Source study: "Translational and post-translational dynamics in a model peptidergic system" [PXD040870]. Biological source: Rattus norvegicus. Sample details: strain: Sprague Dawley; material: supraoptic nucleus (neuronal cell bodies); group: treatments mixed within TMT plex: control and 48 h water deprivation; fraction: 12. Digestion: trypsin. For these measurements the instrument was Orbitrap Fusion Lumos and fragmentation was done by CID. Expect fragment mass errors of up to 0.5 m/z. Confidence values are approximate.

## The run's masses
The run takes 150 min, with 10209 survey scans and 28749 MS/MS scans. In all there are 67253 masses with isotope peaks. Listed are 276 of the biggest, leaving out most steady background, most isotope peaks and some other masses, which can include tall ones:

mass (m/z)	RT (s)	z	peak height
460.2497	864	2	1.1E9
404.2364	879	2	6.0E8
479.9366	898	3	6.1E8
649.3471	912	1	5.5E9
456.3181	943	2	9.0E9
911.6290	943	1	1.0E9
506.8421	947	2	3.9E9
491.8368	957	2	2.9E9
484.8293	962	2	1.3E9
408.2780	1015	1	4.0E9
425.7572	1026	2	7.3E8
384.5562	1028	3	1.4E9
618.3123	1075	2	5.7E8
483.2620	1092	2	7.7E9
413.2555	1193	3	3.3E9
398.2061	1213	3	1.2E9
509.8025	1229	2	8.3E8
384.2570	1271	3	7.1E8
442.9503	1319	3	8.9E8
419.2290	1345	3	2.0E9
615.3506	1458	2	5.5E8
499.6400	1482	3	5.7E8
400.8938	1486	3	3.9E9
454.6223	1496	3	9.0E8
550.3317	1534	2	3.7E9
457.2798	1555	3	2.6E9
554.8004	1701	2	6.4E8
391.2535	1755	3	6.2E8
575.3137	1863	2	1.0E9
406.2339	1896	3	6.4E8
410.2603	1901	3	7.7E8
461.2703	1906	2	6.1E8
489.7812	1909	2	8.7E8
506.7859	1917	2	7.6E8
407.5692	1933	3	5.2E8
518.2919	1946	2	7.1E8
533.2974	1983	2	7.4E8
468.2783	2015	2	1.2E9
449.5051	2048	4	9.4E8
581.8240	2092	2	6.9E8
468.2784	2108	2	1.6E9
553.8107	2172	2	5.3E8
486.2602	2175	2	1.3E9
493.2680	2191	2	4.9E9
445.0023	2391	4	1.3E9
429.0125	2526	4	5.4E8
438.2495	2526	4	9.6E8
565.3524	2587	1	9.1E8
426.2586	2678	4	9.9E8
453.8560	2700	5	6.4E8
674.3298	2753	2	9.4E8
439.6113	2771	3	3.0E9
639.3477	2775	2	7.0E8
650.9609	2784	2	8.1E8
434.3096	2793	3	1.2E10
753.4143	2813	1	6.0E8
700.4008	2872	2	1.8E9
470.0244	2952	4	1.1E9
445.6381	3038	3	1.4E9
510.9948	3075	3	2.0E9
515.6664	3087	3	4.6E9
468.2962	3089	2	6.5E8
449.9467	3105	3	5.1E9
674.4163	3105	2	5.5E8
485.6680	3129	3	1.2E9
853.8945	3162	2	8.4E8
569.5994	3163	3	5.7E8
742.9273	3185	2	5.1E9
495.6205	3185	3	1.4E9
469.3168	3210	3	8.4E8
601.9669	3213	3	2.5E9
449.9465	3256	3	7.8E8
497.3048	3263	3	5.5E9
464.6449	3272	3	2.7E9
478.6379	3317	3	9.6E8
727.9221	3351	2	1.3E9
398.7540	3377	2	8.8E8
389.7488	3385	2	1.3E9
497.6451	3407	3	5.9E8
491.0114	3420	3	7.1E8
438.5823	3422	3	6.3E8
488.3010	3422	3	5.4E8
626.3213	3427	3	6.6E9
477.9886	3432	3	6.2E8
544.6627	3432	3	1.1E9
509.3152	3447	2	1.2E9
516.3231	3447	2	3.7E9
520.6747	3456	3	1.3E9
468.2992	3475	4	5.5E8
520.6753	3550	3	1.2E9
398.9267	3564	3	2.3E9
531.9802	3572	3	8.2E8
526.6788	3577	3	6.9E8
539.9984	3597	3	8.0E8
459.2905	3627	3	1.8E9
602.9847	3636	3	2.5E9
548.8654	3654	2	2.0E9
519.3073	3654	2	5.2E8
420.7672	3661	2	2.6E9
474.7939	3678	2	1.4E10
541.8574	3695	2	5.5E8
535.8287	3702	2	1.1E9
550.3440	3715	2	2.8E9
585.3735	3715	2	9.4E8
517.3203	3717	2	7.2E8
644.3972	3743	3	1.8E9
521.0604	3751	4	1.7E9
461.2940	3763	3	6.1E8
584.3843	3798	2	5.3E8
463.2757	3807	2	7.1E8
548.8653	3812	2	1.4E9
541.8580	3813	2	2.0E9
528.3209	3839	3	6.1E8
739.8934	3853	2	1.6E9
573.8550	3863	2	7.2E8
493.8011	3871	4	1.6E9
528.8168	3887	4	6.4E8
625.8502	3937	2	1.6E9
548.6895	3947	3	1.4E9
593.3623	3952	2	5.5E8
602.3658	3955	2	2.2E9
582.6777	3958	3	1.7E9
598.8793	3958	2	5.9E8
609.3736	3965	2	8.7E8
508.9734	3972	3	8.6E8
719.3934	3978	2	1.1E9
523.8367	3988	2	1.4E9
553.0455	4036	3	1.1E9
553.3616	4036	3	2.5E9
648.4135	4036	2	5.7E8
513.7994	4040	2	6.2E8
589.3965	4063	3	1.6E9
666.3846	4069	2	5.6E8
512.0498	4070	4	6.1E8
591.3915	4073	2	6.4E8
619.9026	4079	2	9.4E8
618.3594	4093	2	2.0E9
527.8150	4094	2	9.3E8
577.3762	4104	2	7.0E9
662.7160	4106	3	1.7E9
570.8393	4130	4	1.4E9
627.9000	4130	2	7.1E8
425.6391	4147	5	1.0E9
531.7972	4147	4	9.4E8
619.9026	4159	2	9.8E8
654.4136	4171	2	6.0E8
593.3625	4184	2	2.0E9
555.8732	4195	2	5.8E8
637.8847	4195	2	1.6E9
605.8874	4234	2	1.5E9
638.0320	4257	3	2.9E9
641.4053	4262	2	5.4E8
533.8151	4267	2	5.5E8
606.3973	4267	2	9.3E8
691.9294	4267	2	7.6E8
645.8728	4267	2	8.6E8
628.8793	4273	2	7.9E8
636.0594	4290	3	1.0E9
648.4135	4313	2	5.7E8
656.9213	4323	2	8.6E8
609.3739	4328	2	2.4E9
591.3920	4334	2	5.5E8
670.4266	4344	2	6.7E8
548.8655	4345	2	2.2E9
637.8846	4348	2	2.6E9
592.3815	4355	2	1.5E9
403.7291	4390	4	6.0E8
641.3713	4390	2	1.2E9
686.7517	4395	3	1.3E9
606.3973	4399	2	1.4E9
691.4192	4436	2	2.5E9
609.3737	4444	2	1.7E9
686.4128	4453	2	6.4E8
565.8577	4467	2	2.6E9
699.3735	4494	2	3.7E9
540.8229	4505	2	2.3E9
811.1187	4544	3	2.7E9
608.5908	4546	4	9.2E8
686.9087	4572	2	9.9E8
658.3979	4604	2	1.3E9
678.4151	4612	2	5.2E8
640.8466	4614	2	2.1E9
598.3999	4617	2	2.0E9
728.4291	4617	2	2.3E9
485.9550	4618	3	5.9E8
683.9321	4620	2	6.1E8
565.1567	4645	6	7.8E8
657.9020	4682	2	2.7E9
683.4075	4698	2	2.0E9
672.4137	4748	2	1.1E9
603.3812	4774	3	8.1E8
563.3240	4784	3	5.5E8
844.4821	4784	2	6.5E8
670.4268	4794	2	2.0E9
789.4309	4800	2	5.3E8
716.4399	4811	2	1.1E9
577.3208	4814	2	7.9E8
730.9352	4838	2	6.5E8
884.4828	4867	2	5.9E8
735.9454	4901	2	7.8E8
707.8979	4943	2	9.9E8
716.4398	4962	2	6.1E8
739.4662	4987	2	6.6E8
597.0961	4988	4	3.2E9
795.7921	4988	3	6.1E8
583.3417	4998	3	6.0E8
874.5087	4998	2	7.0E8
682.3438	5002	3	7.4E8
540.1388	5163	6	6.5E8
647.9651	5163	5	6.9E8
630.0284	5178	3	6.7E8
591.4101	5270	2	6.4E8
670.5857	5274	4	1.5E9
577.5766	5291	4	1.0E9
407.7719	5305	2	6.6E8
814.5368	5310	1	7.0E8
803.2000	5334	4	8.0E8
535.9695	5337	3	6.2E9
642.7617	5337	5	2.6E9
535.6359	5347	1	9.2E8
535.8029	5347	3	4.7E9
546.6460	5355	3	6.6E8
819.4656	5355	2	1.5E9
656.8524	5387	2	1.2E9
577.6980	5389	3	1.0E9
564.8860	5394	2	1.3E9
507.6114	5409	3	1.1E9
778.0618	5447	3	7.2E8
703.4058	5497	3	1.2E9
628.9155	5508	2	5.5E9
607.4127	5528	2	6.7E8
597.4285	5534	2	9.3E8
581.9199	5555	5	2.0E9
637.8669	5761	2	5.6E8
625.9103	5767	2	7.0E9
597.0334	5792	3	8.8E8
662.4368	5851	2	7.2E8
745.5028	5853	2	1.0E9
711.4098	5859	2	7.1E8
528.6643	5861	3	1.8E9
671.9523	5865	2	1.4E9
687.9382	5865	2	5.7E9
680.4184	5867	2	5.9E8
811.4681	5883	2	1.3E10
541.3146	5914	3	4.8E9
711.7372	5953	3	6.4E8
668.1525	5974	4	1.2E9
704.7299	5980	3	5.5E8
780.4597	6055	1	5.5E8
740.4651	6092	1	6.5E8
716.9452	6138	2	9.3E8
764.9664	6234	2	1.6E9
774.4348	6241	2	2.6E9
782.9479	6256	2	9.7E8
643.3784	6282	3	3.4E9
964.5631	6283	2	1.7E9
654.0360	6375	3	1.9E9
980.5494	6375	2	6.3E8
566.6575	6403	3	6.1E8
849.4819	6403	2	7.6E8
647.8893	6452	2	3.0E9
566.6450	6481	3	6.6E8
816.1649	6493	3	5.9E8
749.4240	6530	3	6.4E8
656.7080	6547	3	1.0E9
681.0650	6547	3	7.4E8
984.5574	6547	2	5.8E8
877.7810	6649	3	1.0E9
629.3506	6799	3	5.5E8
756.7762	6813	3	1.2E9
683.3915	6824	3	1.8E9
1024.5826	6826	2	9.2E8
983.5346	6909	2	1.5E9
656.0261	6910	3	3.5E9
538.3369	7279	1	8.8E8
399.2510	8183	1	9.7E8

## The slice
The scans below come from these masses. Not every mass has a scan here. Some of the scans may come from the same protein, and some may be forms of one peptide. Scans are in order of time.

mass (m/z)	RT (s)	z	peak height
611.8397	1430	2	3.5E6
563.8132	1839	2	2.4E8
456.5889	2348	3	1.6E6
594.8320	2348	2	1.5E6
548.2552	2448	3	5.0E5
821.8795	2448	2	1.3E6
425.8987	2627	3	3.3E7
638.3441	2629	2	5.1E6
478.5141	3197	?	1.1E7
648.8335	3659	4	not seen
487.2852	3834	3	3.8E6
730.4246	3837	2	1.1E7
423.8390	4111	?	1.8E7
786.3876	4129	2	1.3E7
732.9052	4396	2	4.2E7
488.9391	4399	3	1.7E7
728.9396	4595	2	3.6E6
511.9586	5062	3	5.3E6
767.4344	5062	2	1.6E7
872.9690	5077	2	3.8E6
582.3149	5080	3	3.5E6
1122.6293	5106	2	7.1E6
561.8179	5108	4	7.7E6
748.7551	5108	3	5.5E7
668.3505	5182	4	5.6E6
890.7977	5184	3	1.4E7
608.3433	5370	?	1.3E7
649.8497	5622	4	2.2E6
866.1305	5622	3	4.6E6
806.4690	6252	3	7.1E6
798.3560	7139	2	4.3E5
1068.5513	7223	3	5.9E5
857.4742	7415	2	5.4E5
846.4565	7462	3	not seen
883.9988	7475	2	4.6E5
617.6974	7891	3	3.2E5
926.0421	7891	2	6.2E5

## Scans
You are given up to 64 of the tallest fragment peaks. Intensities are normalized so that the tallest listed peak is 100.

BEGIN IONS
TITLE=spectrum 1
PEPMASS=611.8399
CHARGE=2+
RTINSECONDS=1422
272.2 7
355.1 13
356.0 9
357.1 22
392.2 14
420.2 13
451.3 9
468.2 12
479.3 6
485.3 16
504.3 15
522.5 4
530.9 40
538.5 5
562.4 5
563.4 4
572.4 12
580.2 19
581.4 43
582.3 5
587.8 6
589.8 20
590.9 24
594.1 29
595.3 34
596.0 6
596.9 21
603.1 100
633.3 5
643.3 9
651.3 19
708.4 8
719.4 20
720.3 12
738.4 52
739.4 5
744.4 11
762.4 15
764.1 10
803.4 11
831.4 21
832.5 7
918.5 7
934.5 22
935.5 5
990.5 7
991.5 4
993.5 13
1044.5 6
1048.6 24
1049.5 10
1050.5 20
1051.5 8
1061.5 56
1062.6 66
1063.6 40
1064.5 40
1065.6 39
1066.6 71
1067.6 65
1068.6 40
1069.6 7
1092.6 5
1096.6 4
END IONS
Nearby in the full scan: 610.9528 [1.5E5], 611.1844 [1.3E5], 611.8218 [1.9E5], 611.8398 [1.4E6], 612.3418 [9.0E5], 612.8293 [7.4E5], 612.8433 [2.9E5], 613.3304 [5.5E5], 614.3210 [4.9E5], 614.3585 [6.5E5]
Candidate peptides: {"(+304.21)-SSTASPVNR": "99%"}
Fragment matches:
- y2-NH3, 272.2
- b1, 392.2
- a2, 451.3
- y4-NH3, 468.2
- b2, 479.3
- y4, 485.3
- b3-H2O, 562.4
- y5, 572.4
- b3, 580.2
- prec-H2O 2+, 603.1
- b4-H2O, 633.3
- y6, 643.3
- b4, 651.3
- b5, 738.4
- b5 iso1, 739.4
- y7, 744.4
- y8, 831.4
- y8 iso1, 832.5
- b7, 934.5
- b7 iso1, 935.5
- b8, 1048.6
- b8 iso1, 1049.5

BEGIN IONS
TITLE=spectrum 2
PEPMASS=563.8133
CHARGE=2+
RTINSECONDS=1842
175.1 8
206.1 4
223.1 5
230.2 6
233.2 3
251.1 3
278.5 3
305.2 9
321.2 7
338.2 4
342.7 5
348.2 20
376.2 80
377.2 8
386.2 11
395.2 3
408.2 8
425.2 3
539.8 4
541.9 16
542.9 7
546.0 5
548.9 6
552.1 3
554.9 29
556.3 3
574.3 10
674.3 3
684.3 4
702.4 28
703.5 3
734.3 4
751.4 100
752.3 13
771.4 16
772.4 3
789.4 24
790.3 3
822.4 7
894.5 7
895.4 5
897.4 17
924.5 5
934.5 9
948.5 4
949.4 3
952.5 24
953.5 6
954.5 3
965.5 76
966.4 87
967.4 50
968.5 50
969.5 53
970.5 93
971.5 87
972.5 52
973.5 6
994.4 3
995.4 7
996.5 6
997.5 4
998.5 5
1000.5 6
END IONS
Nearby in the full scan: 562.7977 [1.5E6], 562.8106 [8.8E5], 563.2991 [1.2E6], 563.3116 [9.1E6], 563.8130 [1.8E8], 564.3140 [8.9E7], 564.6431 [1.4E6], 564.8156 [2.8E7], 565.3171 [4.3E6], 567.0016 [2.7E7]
Candidate peptides: {"(+304.21)-APTQSYR": "99%"}
Fragment matches:
- y1, 175.1
- y2-NH3, 321.2
- y2, 338.2
- a1, 348.2
- b1, 376.2
- b1 iso1, 377.2
- y3-NH3, 408.2
- y3, 425.2
- prec-H2O 2+, 554.9
- b3-H2O, 556.3
- b3, 574.3
- b4-H2O, 684.3
- b4, 702.4
- b4 iso1, 703.5
- y6-NH3, 734.3
- y6, 751.4
- y6 iso1, 752.3
- b5-H2O, 771.4
- b5, 789.4
- b5 iso1, 790.3
- a6, 924.5
- b6-H2O, 934.5
- b6, 952.5
- b6 iso1, 953.5

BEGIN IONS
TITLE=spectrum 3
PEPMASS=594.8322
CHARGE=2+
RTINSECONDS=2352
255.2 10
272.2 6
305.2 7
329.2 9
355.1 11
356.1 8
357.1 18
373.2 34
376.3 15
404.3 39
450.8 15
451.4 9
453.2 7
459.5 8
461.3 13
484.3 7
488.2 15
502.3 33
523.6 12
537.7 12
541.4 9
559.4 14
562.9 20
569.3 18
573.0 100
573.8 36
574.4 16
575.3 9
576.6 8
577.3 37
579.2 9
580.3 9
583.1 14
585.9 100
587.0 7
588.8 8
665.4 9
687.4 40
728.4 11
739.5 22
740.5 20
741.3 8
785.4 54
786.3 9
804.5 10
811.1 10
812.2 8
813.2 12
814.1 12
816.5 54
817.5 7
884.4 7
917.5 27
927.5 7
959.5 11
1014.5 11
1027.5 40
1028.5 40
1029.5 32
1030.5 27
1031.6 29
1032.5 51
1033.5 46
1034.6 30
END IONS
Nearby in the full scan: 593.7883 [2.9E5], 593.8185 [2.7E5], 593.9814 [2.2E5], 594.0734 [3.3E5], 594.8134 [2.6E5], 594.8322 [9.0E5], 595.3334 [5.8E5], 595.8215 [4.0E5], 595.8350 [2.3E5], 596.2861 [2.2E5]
Candidate peptides: {"(+304.21)-VGPEETPR": "99%"}
Fragment matches:
- y2-NH3, 255.2
- y2, 272.2
- y3, 373.2
- a1, 376.3
- b1, 404.3
- b2, 461.3
- y4-H2O, 484.3
- y4, 502.3
- prec-H2O 2+, 585.9
- b4, 687.4
- y6, 728.4
- y7, 785.4
- y7 iso1, 786.3
- b5, 816.5
- b5 iso1, 817.5
- b6, 917.5
- b7, 1014.5

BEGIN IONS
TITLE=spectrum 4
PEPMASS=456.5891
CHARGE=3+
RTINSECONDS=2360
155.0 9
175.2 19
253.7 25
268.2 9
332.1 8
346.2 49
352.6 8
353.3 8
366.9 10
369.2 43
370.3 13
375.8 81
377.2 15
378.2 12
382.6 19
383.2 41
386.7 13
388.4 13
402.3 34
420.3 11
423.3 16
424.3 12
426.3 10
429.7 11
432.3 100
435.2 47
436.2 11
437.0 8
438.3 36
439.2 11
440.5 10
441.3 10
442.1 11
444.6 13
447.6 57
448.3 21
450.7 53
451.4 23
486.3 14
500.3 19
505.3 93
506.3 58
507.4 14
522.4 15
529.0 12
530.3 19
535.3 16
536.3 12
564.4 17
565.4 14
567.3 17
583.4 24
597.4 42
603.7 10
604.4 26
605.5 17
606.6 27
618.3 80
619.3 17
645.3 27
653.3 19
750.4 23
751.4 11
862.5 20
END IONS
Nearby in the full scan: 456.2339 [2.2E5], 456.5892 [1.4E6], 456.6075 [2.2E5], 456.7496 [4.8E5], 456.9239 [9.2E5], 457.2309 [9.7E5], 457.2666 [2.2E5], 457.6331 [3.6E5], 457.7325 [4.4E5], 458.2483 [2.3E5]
Candidate peptides: {"(+304.21)-AELPFHGHR": "99%"}
Fragment matches:
- y1, 175.2
- y4 2+, 253.7
- y3, 369.2
- y3 iso1, 370.3
- y6 2+, 375.8
- y7 2+, 432.3
- prec-H2O 3+, 450.7
- b6 2+, 500.3
- b2, 505.3
- b7 2+, 529.0
- b8 2+, 597.4
- b3, 618.3
- b3 iso1, 619.3
- y5, 653.3
- y6, 750.4
- y6 iso1, 751.4
- b5, 862.5

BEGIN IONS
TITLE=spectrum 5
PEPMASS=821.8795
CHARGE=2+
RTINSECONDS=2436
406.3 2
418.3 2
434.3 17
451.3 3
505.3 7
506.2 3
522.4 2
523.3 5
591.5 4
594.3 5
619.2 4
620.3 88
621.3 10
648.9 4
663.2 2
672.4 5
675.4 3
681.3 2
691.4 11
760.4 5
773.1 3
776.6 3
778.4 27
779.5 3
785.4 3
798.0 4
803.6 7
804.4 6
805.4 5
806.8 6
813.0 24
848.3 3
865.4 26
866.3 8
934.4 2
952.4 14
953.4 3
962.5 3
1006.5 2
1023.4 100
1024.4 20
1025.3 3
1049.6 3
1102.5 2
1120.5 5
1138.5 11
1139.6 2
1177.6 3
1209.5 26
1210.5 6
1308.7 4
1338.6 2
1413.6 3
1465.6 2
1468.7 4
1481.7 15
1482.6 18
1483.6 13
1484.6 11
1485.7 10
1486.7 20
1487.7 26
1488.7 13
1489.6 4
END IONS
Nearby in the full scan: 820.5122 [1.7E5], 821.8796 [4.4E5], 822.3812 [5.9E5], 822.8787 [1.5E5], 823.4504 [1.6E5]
Candidate peptides: {"(+304.21)-EADASPSSAGMC(+57.02)R": "99%"}
Fragment matches:
- a1, 406.3
- b1, 434.3
- b2, 505.3
- y4, 523.3
- y5, 594.3
- b3, 620.3
- b3 iso1, 621.3
- y6-H2O, 663.2
- y6, 681.3
- b4, 691.4
- b5-H2O, 760.4
- b5, 778.4
- b5 iso1, 779.5
- prec-H2O 2+, 813.0
- y8-NH3, 848.3
- y8, 865.4
- y8 iso1, 866.3
- y9-H2O, 934.4
- y9, 952.4
- y9 iso1, 953.4
- b7, 962.5
- y10-NH3, 1006.5
- y10, 1023.4
- y10 iso1, 1024.4
- b8, 1049.6
- b9-H2O, 1102.5
- y11, 1138.5
- y11 iso1, 1139.6
- b10, 1177.6
- y12, 1209.5
- y12 iso1, 1210.5
- b11, 1308.7
- b12, 1468.7

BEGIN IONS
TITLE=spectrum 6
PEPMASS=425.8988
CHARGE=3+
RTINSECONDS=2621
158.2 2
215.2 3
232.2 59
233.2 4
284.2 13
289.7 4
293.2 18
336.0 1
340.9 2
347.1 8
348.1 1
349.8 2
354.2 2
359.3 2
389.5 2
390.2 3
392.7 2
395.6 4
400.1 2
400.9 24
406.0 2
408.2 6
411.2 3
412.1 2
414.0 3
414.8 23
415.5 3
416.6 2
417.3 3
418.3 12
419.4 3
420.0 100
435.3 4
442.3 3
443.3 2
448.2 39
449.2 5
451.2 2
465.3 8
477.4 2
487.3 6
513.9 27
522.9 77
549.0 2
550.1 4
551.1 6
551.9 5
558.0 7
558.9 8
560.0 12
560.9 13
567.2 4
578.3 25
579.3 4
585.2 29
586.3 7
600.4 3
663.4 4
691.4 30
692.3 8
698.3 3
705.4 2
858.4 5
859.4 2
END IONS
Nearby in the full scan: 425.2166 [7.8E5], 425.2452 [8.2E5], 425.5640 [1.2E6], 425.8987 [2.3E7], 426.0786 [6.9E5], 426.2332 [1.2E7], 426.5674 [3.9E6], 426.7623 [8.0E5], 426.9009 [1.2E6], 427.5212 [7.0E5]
Candidate peptides: {"(+304.21)-IC(+57.02)IHTN(+0.98)GR": "99%"}
Fragment matches:
- y2, 232.2
- y5-H2O 2+, 284.2
- y5 2+, 293.2
- y3, 347.1
- y6 2+, 349.8
- b4 2+, 414.8
- b1, 418.3
- b1 iso1, 419.4
- prec-H2O 3+, 420.0
- y4, 448.2
- y4 iso1, 449.2
- b5 2+, 465.3
- b6-H2O 2+, 513.9
- b6 2+, 522.9
- y5-H2O, 567.2
- b2, 578.3
- b2 iso1, 579.3
- y5, 585.2
- y5 iso1, 586.3
- a3, 663.4
- b3, 691.4
- b3 iso1, 692.3
- y6, 698.3
- y7, 858.4
- y7 iso1, 859.4

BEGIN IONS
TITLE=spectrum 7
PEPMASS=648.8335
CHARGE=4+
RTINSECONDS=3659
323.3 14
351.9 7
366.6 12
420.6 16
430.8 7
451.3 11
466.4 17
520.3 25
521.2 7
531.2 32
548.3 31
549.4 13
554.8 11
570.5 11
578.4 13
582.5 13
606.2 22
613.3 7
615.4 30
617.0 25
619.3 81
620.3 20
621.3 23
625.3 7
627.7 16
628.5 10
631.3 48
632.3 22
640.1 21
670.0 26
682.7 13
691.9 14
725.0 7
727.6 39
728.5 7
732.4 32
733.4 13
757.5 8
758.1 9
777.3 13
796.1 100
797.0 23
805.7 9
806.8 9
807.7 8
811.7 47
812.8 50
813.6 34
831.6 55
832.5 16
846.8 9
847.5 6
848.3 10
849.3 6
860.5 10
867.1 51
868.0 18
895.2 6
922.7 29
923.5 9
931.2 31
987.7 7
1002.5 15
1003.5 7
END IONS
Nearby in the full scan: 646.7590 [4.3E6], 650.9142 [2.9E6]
Candidate peptides: not identified

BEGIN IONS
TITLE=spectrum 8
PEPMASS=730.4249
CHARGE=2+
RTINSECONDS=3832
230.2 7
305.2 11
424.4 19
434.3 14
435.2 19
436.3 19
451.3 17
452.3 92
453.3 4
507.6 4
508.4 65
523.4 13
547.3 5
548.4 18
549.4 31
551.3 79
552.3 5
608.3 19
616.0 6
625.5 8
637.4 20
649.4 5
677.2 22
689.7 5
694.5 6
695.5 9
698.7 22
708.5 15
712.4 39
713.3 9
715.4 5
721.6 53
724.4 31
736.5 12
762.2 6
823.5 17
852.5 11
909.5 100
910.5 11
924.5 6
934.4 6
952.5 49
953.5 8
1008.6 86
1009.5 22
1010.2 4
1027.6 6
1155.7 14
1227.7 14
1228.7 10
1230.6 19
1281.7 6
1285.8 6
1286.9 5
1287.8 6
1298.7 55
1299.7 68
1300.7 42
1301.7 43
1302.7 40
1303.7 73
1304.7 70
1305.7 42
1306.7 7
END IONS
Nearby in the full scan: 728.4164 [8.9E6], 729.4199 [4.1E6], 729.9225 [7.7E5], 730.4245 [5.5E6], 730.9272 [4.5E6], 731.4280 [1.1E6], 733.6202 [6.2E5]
Candidate peptides: {"(+304.21)-FVGQSEGK(+304.21)": "99%"}
Fragment matches:
- a1, 424.4
- y1-NH3, 434.3
- y1, 451.3
- b1, 452.3
- b1 iso1, 453.3
- y2, 508.4
- a2, 523.4
- b2, 551.3
- b2 iso1, 552.3
- b3, 608.3
- y3, 637.4
- prec-H2O 2+, 721.6
- y4, 724.4
- b4, 736.5
- b5, 823.5
- y5, 852.5
- y6, 909.5
- y6 iso1, 910.5
- a6, 924.5
- b6-H2O, 934.4
- b6, 952.5
- b6 iso1, 953.5
- y7, 1008.6

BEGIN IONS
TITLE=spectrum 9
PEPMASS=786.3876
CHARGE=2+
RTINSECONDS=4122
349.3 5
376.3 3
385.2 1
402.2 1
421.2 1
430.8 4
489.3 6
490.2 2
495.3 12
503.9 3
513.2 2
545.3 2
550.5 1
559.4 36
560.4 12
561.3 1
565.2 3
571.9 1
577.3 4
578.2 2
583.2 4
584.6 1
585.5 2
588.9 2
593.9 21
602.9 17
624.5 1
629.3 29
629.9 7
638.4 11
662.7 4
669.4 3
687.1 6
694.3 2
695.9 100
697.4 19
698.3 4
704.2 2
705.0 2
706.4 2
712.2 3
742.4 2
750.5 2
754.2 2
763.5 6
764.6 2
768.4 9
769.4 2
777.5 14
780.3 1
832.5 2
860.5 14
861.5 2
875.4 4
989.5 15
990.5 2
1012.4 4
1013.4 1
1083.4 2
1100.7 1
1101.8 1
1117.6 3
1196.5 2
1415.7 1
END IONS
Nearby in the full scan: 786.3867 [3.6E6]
Candidate peptides: {"(+304.21)-AIAHYEQSADY": "99%"}
Fragment matches:
- b1, 376.3
- b5 2+, 430.8
- b2, 489.3
- b2 iso1, 490.2
- b6 2+, 495.3
- b7 2+, 559.4
- b3, 560.4
- b3 iso1, 561.3
- y5-H2O, 565.2
- y5, 583.2
- b8-H2O 2+, 593.9
- b8 2+, 602.9
- b9-H2O 2+, 629.3
- b9 2+, 638.4
- a4, 669.4
- y6-H2O, 694.3
- b10 2+, 695.9
- b4, 697.4
- b4 iso1, 698.3
- y6, 712.2
- prec-H2O 2+, 777.5
- a5, 832.5
- b5, 860.5
- b5 iso1, 861.5
- y7, 875.4
- b6, 989.5
- b6 iso1, 990.5
- y8, 1012.4
- y8 iso1, 1013.4
- y9, 1083.4
- b7, 1117.6

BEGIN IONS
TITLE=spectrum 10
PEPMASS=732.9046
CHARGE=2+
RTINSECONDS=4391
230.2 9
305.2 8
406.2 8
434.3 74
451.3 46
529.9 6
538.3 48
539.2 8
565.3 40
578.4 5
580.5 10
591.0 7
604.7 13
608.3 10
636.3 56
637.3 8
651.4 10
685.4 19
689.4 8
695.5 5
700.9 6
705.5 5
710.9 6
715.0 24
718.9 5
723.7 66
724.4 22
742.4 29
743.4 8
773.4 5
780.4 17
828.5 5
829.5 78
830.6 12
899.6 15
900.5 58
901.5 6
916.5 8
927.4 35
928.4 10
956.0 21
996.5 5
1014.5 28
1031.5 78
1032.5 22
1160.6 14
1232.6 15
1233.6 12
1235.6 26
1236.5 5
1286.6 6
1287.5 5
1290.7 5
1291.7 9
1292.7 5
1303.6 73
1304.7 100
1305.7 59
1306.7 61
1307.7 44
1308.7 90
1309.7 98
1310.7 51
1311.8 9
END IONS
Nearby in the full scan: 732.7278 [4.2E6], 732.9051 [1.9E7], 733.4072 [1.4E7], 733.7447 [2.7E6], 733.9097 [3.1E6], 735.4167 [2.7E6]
Candidate peptides: {"(+304.21)-EMASGFSK(+304.21)": "99%"}
Fragment matches:
- a1, 406.2
- b1, 434.3
- y1, 451.3
- y2, 538.3
- y2 iso1, 539.2
- b2, 565.3
- a3, 608.3
- b3, 636.3
- b3 iso1, 637.3
- y3, 685.4
- prec-H2O 2+, 723.7
- y4, 742.4
- y4 iso1, 743.4
- b5, 780.4
- y5, 829.5
- y5 iso1, 830.6
- y6, 900.5
- y6 iso1, 901.5
- b6, 927.4
- b6 iso1, 928.4
- b7-H2O, 996.5
- b7, 1014.5
- y7, 1031.5
- y7 iso1, 1032.5

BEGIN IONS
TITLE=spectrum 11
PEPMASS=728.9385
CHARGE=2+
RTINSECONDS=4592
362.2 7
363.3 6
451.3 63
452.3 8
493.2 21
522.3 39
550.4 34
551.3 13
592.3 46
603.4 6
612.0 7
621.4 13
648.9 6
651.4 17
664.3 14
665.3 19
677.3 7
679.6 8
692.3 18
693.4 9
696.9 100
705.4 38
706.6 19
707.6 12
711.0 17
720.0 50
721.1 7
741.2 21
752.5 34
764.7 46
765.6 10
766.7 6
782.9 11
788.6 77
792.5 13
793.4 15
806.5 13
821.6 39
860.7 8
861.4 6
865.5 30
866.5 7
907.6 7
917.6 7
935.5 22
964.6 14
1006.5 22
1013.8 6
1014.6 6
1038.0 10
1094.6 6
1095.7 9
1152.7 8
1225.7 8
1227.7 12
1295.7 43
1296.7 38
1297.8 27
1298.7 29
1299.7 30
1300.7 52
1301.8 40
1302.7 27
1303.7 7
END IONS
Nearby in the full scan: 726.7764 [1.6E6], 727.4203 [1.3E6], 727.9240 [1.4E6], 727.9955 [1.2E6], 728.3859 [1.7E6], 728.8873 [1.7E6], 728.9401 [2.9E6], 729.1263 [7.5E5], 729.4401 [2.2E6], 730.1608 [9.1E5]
Candidate peptides: {"(+304.21)-GMVITEAK(+304.21)": "99%"}
Fragment matches:
- b1, 362.2
- y1, 451.3
- y1 iso1, 452.3
- b2, 493.2
- y2, 522.3
- b3, 592.3
- y3, 651.4
- b4, 705.4
- b4 iso1, 706.6
- prec-H2O 2+, 720.0
- y4, 752.5
- b5, 806.5
- y5, 865.5
- y5 iso1, 866.5
- a6, 907.6
- b6-H2O, 917.6
- b6, 935.5
- y6, 964.6
- b7, 1006.5
- y7, 1095.7

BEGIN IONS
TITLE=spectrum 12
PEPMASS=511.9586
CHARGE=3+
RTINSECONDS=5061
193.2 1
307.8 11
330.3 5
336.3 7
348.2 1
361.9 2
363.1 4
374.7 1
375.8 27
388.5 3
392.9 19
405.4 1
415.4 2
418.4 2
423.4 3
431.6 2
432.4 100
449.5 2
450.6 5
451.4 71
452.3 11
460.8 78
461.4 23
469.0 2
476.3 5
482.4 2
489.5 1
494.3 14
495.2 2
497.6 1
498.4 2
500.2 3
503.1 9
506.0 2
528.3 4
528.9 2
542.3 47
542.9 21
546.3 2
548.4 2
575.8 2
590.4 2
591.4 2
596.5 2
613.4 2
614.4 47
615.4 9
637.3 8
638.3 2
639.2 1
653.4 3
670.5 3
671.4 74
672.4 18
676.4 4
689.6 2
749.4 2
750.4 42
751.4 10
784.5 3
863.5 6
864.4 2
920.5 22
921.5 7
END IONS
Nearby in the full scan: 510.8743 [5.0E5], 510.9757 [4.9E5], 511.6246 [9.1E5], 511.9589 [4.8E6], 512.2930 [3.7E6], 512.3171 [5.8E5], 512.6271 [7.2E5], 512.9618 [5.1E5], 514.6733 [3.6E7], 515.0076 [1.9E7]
Candidate peptides: {"(+304.21)-DGC(+57.02)ILGYK(+304.21)": "99%"}
Fragment matches:
- y2 2+, 307.8
- y3 2+, 336.3
- b4 2+, 375.8
- y4 2+, 392.9
- b5-H2O 2+, 423.4
- b5 2+, 432.4
- y1, 451.4
- y1 iso1, 452.3
- b6 2+, 460.8
- b7 2+, 542.3
- y2, 614.4
- y2 iso1, 615.4
- b3, 637.3
- b3 iso1, 638.3
- y3-H2O, 653.4
- y3, 671.4
- y3 iso1, 672.4
- b4, 750.4
- b4 iso1, 751.4
- y4, 784.5
- b5, 863.5
- b5 iso1, 864.4
- b6, 920.5
- b6 iso1, 921.5

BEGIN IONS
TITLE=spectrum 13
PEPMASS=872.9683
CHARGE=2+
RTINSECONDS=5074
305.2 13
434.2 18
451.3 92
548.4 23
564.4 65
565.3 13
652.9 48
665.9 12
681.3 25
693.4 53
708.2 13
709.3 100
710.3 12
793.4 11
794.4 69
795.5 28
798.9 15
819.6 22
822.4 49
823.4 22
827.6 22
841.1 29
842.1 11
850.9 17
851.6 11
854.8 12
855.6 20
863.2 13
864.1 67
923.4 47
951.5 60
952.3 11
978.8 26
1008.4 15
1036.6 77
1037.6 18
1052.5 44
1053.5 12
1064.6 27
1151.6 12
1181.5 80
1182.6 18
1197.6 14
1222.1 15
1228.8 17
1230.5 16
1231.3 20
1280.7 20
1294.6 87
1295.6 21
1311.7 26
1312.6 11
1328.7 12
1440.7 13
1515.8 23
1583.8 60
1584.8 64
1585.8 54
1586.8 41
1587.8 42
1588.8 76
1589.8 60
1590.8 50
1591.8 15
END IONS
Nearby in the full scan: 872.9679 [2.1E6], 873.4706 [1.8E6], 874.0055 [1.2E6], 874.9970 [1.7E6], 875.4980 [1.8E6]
Candidate peptides: {"(+304.21)-EC(+57.02)DLETELK(+304.21)": "99%"}
Fragment matches:
- b1, 434.2
- y1, 451.3
- y2, 564.4
- y2 iso1, 565.3
- a3, 681.3
- y3, 693.4
- b3, 709.3
- b3 iso1, 710.3
- y4, 794.4
- y4 iso1, 795.5
- b4, 822.4
- b4 iso1, 823.4
- prec-H2O 2+, 864.1
- y5, 923.4
- b5, 951.5
- b5 iso1, 952.3
- y6, 1036.6
- y6 iso1, 1037.6
- b6, 1052.5
- b6 iso1, 1053.5
- y7, 1151.6
- b7, 1181.5
- b7 iso1, 1182.6
- b8, 1294.6
- b8 iso1, 1295.6
- y8, 1311.7
- y8 iso1, 1312.6

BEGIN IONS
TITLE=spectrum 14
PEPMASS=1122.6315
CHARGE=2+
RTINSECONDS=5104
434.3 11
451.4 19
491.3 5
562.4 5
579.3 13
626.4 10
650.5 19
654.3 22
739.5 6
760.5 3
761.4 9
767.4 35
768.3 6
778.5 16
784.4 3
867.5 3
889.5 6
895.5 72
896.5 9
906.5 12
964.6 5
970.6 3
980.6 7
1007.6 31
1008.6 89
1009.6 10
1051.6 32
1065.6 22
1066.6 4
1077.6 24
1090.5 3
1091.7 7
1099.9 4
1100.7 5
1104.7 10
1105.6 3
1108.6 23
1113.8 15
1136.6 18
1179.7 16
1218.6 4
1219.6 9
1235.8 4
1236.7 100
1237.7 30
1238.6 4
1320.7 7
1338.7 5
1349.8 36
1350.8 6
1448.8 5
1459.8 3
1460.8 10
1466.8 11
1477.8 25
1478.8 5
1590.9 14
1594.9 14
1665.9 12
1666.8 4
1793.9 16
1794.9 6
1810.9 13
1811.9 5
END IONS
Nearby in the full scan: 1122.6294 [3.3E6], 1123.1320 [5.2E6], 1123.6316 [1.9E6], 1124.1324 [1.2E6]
Candidate peptides: {"(+304.21)-EGYLQIGATTQQAQK(+304.21)": "99%"}
Fragment matches:
- b1 or y1-NH3, 434.3
- y1, 451.4
- b2, 491.3
- y2-NH3, 562.4
- y2, 579.3
- a3, 626.4
- y3, 650.5
- b3, 654.3
- y4-H2O, 760.5
- y4-NH3, 761.4
- b4, 767.4
- b4 iso1, 768.3
- y4, 778.5
- a5, 867.5
- y5-NH3, 889.5
- b5, 895.5
- b5 iso1, 896.5
- y5, 906.5
- a6, 980.6
- y6, 1007.6
- b6, 1008.6
- b6 iso1, 1009.6
- b7, 1065.6
- b7 iso1, 1066.6
- y7-H2O, 1090.5
- y7-NH3, 1091.7
- y7, 1108.6
- prec-H2O 2+, 1113.8
- b8, 1136.6
- y8, 1179.7
- y9-H2O, 1218.6
- b9-H2O or y9-NH3, 1219.6
- y9, 1236.7
- b10-H2O, 1320.7
- b10, 1338.7
- y10, 1349.8
- y10 iso1, 1350.8
- b11-H2O, 1448.8
- y11-H2O, 1459.8
- y11-NH3, 1460.8
- b11, 1466.8
- y11, 1477.8
- y11 iso1, 1478.8
- y12, 1590.9
- b12, 1594.9
- b13, 1665.9
- b13 iso1, 1666.8
- b14, 1793.9
- b14 iso1, 1794.9
- y14, 1810.9
- y14 iso1, 1811.9

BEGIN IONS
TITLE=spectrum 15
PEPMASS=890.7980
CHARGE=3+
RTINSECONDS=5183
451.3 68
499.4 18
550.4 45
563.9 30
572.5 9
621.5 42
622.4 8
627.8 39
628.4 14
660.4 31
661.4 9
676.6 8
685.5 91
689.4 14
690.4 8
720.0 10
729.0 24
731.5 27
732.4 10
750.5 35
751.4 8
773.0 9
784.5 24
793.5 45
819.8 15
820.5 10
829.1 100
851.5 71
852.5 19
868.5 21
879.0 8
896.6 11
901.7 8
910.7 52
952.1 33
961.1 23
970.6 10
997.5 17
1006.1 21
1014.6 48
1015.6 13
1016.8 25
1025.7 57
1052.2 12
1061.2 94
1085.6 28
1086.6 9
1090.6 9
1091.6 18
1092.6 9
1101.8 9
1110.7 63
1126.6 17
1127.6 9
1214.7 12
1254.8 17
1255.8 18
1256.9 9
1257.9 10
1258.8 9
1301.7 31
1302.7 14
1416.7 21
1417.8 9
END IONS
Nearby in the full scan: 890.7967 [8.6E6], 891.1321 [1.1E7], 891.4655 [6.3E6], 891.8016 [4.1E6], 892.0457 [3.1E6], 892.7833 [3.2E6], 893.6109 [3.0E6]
Candidate peptides: {"(+304.21)-LLEAHEEQN(+0.98)SEAYTEAVK(+304.21)": "95%"}
Fragment matches:
- y1, 451.3
- b6 2+, 499.4
- y2, 550.4
- b7 2+, 563.9
- y3, 621.5
- y3 iso1, 622.4
- b8 2+, 627.8
- b3, 660.4
- b3 iso1, 661.4
- b9 2+, 685.5
- b10-H2O 2+, 720.0
- b10 2+, 729.0
- b4, 731.5
- y4, 750.5
- y4 iso1, 751.4
- y11 2+, 773.0
- b11-H2O 2+, 784.5
- b11 2+, 793.5
- b12 2+, 829.1
- y5, 851.5
- y5 iso1, 852.5
- b5, 868.5
- b13 2+, 910.7
- b14-H2O 2+, 952.1
- b14 2+, 961.1
- y14 2+, 970.6
- b6, 997.5
- y15 2+, 1006.1
- y6, 1014.6
- y6 iso1, 1015.6
- b15 2+, 1025.7
- b16-H2O 2+, 1052.2
- b16 2+, 1061.2
- y7, 1085.6
- y7 iso1, 1086.6
- b17 2+, 1110.7
- b7, 1126.6
- b7 iso1, 1127.6
- y8, 1214.7
- b8, 1254.8
- y9, 1301.7
- y9 iso1, 1302.7
- y10, 1416.7
- y10 iso1, 1417.8

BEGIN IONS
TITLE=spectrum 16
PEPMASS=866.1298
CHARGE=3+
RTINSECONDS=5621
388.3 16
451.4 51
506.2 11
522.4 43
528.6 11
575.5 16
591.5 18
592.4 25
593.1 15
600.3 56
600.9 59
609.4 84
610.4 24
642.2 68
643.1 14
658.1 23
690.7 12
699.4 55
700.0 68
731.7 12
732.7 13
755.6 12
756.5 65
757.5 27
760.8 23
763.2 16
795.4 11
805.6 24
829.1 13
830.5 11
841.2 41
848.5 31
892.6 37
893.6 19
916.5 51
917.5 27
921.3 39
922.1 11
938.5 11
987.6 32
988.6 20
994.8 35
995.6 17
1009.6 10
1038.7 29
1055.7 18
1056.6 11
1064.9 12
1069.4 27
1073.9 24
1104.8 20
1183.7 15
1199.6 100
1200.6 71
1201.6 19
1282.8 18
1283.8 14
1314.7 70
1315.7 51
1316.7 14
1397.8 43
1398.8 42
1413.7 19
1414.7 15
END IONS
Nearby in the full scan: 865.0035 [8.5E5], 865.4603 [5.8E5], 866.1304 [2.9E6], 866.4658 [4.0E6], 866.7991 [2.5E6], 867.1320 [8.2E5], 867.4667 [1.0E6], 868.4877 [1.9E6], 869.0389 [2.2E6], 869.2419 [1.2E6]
Candidate peptides: {"FGIAAK(+304.21)YQVDPDAC(+57.02)FSAK(+304.21)": "99%"}
Fragment matches:
- y1, 451.4
- y2, 522.4
- b7 2+, 528.6
- y3-H2O, 591.5
- y3-NH3 or b8 2+, 592.4
- y8 2+, 600.3
- y3, 609.4
- y3 iso1, 610.4
- b9 2+, 642.2
- y9 2+, 658.1
- b10 2+, 699.4
- y4, 756.5
- y4 iso1, 757.5
- y15 3+, 760.8
- b12 2+, 805.6
- b13 2+, 841.2
- b6, 892.6
- b6 iso1, 893.6
- y5, 916.5
- y5 iso1, 917.5
- b14 2+, 921.3
- y6, 987.6
- y6 iso1, 988.6
- b15 2+, 994.8
- b7, 1055.7
- b7 iso1, 1056.6
- y13 2+, 1069.4
- b17 2+, 1073.9
- y14 2+, 1104.8
- b8, 1183.7
- y8, 1199.6
- y8 iso1, 1200.6
- b9, 1282.8
- b9 iso1, 1283.8
- y9, 1314.7
- y9 iso1, 1315.7
- b10, 1397.8
- b10 iso1, 1398.8
- y10, 1413.7
- y10 iso1, 1414.7

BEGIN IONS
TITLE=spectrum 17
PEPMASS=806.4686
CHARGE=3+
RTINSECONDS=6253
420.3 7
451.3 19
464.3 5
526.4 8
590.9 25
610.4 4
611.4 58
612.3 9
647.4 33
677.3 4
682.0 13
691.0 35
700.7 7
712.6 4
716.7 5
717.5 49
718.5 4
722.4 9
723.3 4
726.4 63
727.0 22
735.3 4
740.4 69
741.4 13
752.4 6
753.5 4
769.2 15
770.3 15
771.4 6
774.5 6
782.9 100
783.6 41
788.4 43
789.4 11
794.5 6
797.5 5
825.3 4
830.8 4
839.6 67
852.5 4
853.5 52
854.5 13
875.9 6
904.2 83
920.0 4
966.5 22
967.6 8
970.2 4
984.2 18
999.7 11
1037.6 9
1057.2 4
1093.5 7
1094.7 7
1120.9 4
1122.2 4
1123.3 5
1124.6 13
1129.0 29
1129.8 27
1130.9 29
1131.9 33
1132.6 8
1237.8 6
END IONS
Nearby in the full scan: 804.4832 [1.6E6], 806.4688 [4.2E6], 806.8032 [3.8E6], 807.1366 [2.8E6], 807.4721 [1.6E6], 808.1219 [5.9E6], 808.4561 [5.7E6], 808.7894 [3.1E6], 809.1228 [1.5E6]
Candidate peptides: {"(+304.21)-DK(+304.21)AQELSALLEC(+57.02)K(+304.21)": "99%"}
Fragment matches:
- b1, 420.3
- y1, 451.3
- b4 2+, 526.4
- b5 2+, 590.9
- y8-H2O 2+, 610.4
- y2, 611.4
- y2 iso1, 612.3
- b6 2+, 647.4
- b7-H2O 2+, 682.0
- b7 2+, 691.0
- b8-H2O 2+, 717.5
- y3-H2O, 722.4
- y3-H2O iso1, 723.3
- b8 2+, 726.4
- y3, 740.4
- y3 iso1, 741.4
- b9 2+, 782.9
- y11 2+, 783.6
- b10 2+, 839.6
- b2, 852.5
- y4, 853.5
- y4 iso1, 854.5
- b11 2+, 904.2
- y5, 966.5
- y5 iso1, 967.6
- b12 2+, 984.2
- y12 2+, 999.7
- y6, 1037.6
- y7, 1124.6
- y8, 1237.8

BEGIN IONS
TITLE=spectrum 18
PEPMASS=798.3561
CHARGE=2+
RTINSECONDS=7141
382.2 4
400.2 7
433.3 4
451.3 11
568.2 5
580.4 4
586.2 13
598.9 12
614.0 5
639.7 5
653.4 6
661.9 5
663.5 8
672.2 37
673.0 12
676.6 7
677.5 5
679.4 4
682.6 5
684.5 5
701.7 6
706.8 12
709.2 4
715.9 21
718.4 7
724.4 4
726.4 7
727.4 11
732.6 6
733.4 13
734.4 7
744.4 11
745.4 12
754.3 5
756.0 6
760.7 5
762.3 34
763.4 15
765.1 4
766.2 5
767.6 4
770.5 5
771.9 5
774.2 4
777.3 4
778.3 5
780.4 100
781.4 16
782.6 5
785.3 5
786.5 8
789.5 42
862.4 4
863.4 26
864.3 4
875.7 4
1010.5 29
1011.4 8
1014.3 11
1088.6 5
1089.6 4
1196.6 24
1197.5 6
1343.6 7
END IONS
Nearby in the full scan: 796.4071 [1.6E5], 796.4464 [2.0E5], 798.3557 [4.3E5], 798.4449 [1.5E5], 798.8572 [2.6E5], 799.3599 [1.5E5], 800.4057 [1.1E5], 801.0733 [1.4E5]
Candidate peptides: {"(+304.21)-QEDGEFWM(+15.99)SF": "99%"}
Fragment matches:
- y3-H2O, 382.2
- y3, 400.2
- b1, 433.3
- y4-H2O, 568.2
- y4, 586.2
- y5, 733.4
- b4, 734.4
- prec-H2O 2+, 789.5
- y6, 862.4
- b5, 863.4
- b5 iso1, 864.3
- b6, 1010.5
- b6 iso1, 1011.4
- b7, 1196.6
- b7 iso1, 1197.5
- b8, 1343.6

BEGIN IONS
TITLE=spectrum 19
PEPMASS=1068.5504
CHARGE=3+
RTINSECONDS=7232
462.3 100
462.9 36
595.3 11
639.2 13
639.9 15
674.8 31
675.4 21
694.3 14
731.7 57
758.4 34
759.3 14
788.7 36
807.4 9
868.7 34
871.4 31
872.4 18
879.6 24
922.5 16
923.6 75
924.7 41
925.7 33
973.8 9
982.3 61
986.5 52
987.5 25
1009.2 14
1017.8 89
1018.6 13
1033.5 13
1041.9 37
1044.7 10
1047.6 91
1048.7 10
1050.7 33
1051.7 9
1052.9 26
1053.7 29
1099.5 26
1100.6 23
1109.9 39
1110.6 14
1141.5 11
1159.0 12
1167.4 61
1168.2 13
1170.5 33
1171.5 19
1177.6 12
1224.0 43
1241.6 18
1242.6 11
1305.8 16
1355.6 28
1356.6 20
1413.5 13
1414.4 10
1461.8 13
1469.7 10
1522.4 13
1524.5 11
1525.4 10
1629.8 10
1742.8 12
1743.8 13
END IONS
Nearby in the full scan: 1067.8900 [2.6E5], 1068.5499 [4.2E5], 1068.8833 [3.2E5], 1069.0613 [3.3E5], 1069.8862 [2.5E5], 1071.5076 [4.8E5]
Candidate peptides: {"(+304.21)-K(+304.21)ADPQEAINC(+57.02)LNAAIDIYTDM(+15.99)GR": "99%"}
Fragment matches:
- b3 2+, 462.3
- y5, 595.3
- b7 2+, 674.8
- b8 2+, 731.7
- y6, 758.4
- y6 iso1, 759.3
- b9 2+, 788.7
- b10 2+, 868.7
- y7, 871.4
- y7 iso1, 872.4
- b3, 923.6
- b3 iso1, 924.7
- b12 2+, 982.3
- y8, 986.5
- y8 iso1, 987.5
- b13 2+, 1017.8
- b14 2+, 1052.9
- y9, 1099.5
- b15 2+, 1109.9
- y20 2+, 1141.5
- b16 2+, 1167.4
- y10, 1170.5
- y10 iso1, 1171.5
- b17 2+, 1224.0
- y11, 1241.6
- y11 iso1, 1242.6
- y12, 1355.6
- y12 iso1, 1356.6
- b20 2+, 1413.5
- b8, 1461.8
- y15, 1742.8
- y15 iso1, 1743.8

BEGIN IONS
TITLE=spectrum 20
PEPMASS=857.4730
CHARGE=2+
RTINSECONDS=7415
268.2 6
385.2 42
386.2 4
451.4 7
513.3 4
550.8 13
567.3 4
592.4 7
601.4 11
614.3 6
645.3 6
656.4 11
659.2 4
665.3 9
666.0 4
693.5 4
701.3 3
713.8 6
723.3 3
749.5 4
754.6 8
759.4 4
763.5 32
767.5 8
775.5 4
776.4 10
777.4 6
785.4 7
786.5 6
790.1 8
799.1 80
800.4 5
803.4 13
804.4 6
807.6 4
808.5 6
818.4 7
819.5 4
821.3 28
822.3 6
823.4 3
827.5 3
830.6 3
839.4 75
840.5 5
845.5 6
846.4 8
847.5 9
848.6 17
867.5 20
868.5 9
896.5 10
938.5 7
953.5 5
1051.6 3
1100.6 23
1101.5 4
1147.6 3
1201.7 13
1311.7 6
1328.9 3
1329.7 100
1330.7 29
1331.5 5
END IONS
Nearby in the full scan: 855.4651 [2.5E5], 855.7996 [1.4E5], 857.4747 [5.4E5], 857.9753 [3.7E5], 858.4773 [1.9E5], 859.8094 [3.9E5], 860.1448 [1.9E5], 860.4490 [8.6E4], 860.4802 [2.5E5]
Candidate peptides: {"(+304.21)-YVSLEGFTQPVAV": "99%"}
Fragment matches:
- y4, 385.2
- y4 iso1, 386.2
- y5, 513.3
- b2, 567.3
- y6, 614.3
- b4-H2O, 749.5
- b4, 767.5
- y8-H2O, 800.4
- y8, 818.4
- y8 iso1, 819.5
- prec-H2O 2+, 848.6
- b5, 896.5
- b6, 953.5
- b7, 1100.6
- b7 iso1, 1101.5
- y11, 1147.6
- b8, 1201.7
- b9-H2O, 1311.7
- b9, 1329.7
- b9 iso1, 1330.7

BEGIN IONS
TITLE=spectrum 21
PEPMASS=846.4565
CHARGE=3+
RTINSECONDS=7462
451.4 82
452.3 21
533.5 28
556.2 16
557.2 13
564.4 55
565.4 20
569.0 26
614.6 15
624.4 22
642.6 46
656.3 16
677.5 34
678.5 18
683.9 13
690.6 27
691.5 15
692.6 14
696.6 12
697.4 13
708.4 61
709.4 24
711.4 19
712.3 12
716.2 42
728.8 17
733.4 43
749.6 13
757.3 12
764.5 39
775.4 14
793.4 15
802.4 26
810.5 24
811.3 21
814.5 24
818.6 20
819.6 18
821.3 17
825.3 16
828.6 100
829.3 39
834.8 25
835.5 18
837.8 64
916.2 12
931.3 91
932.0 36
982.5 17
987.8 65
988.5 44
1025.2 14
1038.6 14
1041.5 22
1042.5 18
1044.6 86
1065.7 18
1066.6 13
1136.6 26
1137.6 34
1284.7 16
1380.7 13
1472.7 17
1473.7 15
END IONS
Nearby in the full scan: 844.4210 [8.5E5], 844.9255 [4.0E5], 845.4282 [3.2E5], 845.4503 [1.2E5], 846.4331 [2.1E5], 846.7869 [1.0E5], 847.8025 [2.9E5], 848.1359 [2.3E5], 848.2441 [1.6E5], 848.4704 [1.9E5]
Candidate peptides: {"(+304.21)-NYPNTFWMNPQYLIK(+304.21)": "90%"}
Fragment matches:
- y1, 451.4
- y1 iso1, 452.3
- y6 2+, 533.5
- y2, 564.4
- y2 iso1, 565.4
- b7 2+, 614.6
- y8 2+, 656.3
- y3, 677.5
- y3 iso1, 678.5
- b4-H2O, 775.4
- b4, 793.4
- b12 2+, 931.3
- b13 2+, 987.8
- b6, 1041.5
- b6 iso1, 1042.5
- y6, 1065.7
- y6 iso1, 1066.6
- b9, 1472.7
- b9 iso1, 1473.7

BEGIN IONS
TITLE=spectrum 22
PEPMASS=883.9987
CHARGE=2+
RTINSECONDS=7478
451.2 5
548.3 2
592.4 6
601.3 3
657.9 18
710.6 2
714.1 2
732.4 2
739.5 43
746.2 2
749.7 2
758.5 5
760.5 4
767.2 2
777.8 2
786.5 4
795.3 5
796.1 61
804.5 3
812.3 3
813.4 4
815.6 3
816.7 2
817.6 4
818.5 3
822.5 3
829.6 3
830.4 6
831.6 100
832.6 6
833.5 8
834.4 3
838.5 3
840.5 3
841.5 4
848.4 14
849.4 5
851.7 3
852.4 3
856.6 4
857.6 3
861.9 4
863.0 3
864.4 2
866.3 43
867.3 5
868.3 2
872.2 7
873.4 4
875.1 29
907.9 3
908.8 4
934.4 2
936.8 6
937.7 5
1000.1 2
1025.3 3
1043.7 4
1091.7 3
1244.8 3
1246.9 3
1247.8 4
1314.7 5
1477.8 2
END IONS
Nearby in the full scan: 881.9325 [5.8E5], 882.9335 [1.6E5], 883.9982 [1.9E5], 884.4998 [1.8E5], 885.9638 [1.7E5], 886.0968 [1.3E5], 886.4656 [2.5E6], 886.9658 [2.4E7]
Candidate peptides: {"(+304.21)-VAEQTPLSALYLAS": "90%"}
Fragment matches:
- y5-H2O, 548.3
- b4, 732.4
- b5, 833.5
- b5 iso1, 834.4
- prec-H2O 2+, 875.1
- y9, 934.4
- b7, 1043.7
- b10, 1314.7
- b11, 1477.8

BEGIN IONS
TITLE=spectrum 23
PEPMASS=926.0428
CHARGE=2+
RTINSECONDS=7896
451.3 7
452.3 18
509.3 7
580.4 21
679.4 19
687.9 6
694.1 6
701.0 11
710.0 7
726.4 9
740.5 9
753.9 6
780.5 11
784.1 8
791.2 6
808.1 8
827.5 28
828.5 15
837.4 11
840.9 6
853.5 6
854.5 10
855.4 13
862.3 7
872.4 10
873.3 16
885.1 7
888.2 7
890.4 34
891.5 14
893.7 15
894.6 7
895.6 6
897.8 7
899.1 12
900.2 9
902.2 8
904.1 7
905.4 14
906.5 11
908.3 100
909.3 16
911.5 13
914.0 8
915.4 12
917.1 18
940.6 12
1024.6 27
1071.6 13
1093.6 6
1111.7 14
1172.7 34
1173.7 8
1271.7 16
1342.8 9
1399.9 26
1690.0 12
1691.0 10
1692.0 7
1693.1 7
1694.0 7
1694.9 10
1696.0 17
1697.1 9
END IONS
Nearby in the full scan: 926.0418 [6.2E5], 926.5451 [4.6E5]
Candidate peptides: {"(+304.21)-FGAVTMISPLELIR": "99%"}
Fragment matches:
- b1, 452.3
- b2, 509.3
- b3, 580.4
- b4, 679.4
- y6, 740.5
- b5, 780.5
- y7, 827.5
- y7 iso1, 828.5
- b6, 911.5
- prec-H2O 2+, 917.1
- y8, 940.6
- b7, 1024.6
- y9, 1071.6
- b8-H2O, 1093.6
- b8, 1111.7
- y10, 1172.7
- y10 iso1, 1173.7
- y11, 1271.7
- y12, 1342.8
- y13, 1399.9

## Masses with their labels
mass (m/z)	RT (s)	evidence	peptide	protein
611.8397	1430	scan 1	(+304.21)-SSTASPVNR	Sltm
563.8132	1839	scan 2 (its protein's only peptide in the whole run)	(+304.21)-APTQSYR	Fam162a (rests on one peptide)
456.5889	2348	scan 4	(+304.21)-AELPFHGHR	Hdhd5
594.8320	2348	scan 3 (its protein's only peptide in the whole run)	(+304.21)-VGPEETPR	Grik5 (rests on one peptide)
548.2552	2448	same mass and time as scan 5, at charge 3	(+304.21)-EADASPSSAGMC(+57.02)R	Nup85
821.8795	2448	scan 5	(+304.21)-EADASPSSAGMC(+57.02)R	Nup85
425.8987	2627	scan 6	(+304.21)-IC(+57.02)IHTN(+0.98)GR	Ctsb
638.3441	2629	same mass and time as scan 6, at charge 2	(+304.21)-IC(+57.02)IHTN(+0.98)GR	Ctsb
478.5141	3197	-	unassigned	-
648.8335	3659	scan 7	unassigned	-
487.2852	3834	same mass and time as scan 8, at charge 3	(+304.21)-FVGQSEGK(+304.21)	Sltm
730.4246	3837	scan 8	(+304.21)-FVGQSEGK(+304.21)	Sltm
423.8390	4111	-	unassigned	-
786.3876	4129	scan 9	(+304.21)-AIAHYEQSADY	Napb (or a close relative)
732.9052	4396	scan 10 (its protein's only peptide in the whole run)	(+304.21)-EMASGFSK(+304.21)	Mboat7 (rests on one peptide)
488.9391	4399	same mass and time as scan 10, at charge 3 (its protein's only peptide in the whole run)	(+304.21)-EMASGFSK(+304.21)	Mboat7 (rests on one peptide)
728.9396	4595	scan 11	(+304.21)-GMVITEAK(+304.21)	Golga4
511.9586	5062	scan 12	(+304.21)-DGC(+57.02)ILGYK(+304.21)	Sort1
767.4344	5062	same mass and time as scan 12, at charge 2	(+304.21)-DGC(+57.02)ILGYK(+304.21)	Sort1
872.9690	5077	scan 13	(+304.21)-EC(+57.02)DLETELK(+304.21)	Golga4
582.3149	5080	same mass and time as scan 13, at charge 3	(+304.21)-EC(+57.02)DLETELK(+304.21)	Golga4
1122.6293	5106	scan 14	(+304.21)-EGYLQIGATTQQAQK(+304.21)	Ces1c (or a close relative)
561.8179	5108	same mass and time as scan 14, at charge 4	(+304.21)-EGYLQIGATTQQAQK(+304.21)	Ces1c (or a close relative)
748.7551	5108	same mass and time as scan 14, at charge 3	(+304.21)-EGYLQIGATTQQAQK(+304.21)	Ces1c (or a close relative)
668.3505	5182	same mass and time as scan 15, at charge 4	(+304.21)-LLEAHEEQN(+0.98)SEAYTEAVK(+304.21)	Napb
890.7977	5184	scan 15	(+304.21)-LLEAHEEQN(+0.98)SEAYTEAVK(+304.21)	Napb
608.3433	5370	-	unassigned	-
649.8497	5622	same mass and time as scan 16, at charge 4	FGIAAK(+304.21)YQVDPDAC(+57.02)FSAK(+304.21)	Vdac1
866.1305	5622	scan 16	FGIAAK(+304.21)YQVDPDAC(+57.02)FSAK(+304.21)	Vdac1
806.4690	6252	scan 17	(+304.21)-DK(+304.21)AQELSALLEC(+57.02)K(+304.21)	Hdhd5
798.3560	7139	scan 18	(+304.21)-QEDGEFWM(+15.99)SF	Capn2
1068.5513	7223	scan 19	(+304.21)-K(+304.21)ADPQEAINC(+57.02)LNAAIDIYTDM(+15.99)GR	Napb
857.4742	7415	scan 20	(+304.21)-YVSLEGFTQPVAV	Ces1c (or a close relative)
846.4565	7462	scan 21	(+304.21)-NYPNTFWMNPQYLIK(+304.21)	Capn2
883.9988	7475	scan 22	(+304.21)-VAEQTPLSALYLAS	Aldh1b1
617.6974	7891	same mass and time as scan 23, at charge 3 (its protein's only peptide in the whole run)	(+304.21)-FGAVTMISPLELIR	Slc25a40 (rests on one peptide)
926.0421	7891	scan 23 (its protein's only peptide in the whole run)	(+304.21)-FGAVTMISPLELIR	Slc25a40 (rests on one peptide)

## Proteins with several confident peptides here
- Scans 1 and 8: 2 peptides of SAFB-like transcription modulator (Sltm, A0A0G2K904). These scans cover residues 796-803 and 998-1006 of its 1034 residues.
- Scans 4 and 17: 2 peptides of Haloacid dehalogenase-like hydrolase domain-containing 5 (Hdhd5, A0A8I6A520). These scans cover residues 98-110 and 379-387 of its 419 residues.
- Scans 9, 15 and 19: 3 peptides of Beta-soluble NSF attachment protein (Napb, P85969). These scans cover residues 94-116, 141-151 and 246-263 of its 297 residues. 1 of the peptides could also come from a close relative.
- Scans 11 and 13: 2 peptides of Golgin subfamily A member 4 (Golga4, Q5U4E6). These scans cover residues 410-417 and 1547-1555 of its 2259 residues.
- Scans 14 and 20: 2 peptides of Carboxylesterase 1C (Ces1c, P10959). These scans cover residues 37-49 and 509-523 of its 549 residues. Each could also come from a close relative.
- Scans 18 and 21: 2 peptides of Calpain-2 catalytic subunit (Capn2, Q07009). These scans cover residues 319-328 and 376-390 of its 700 residues.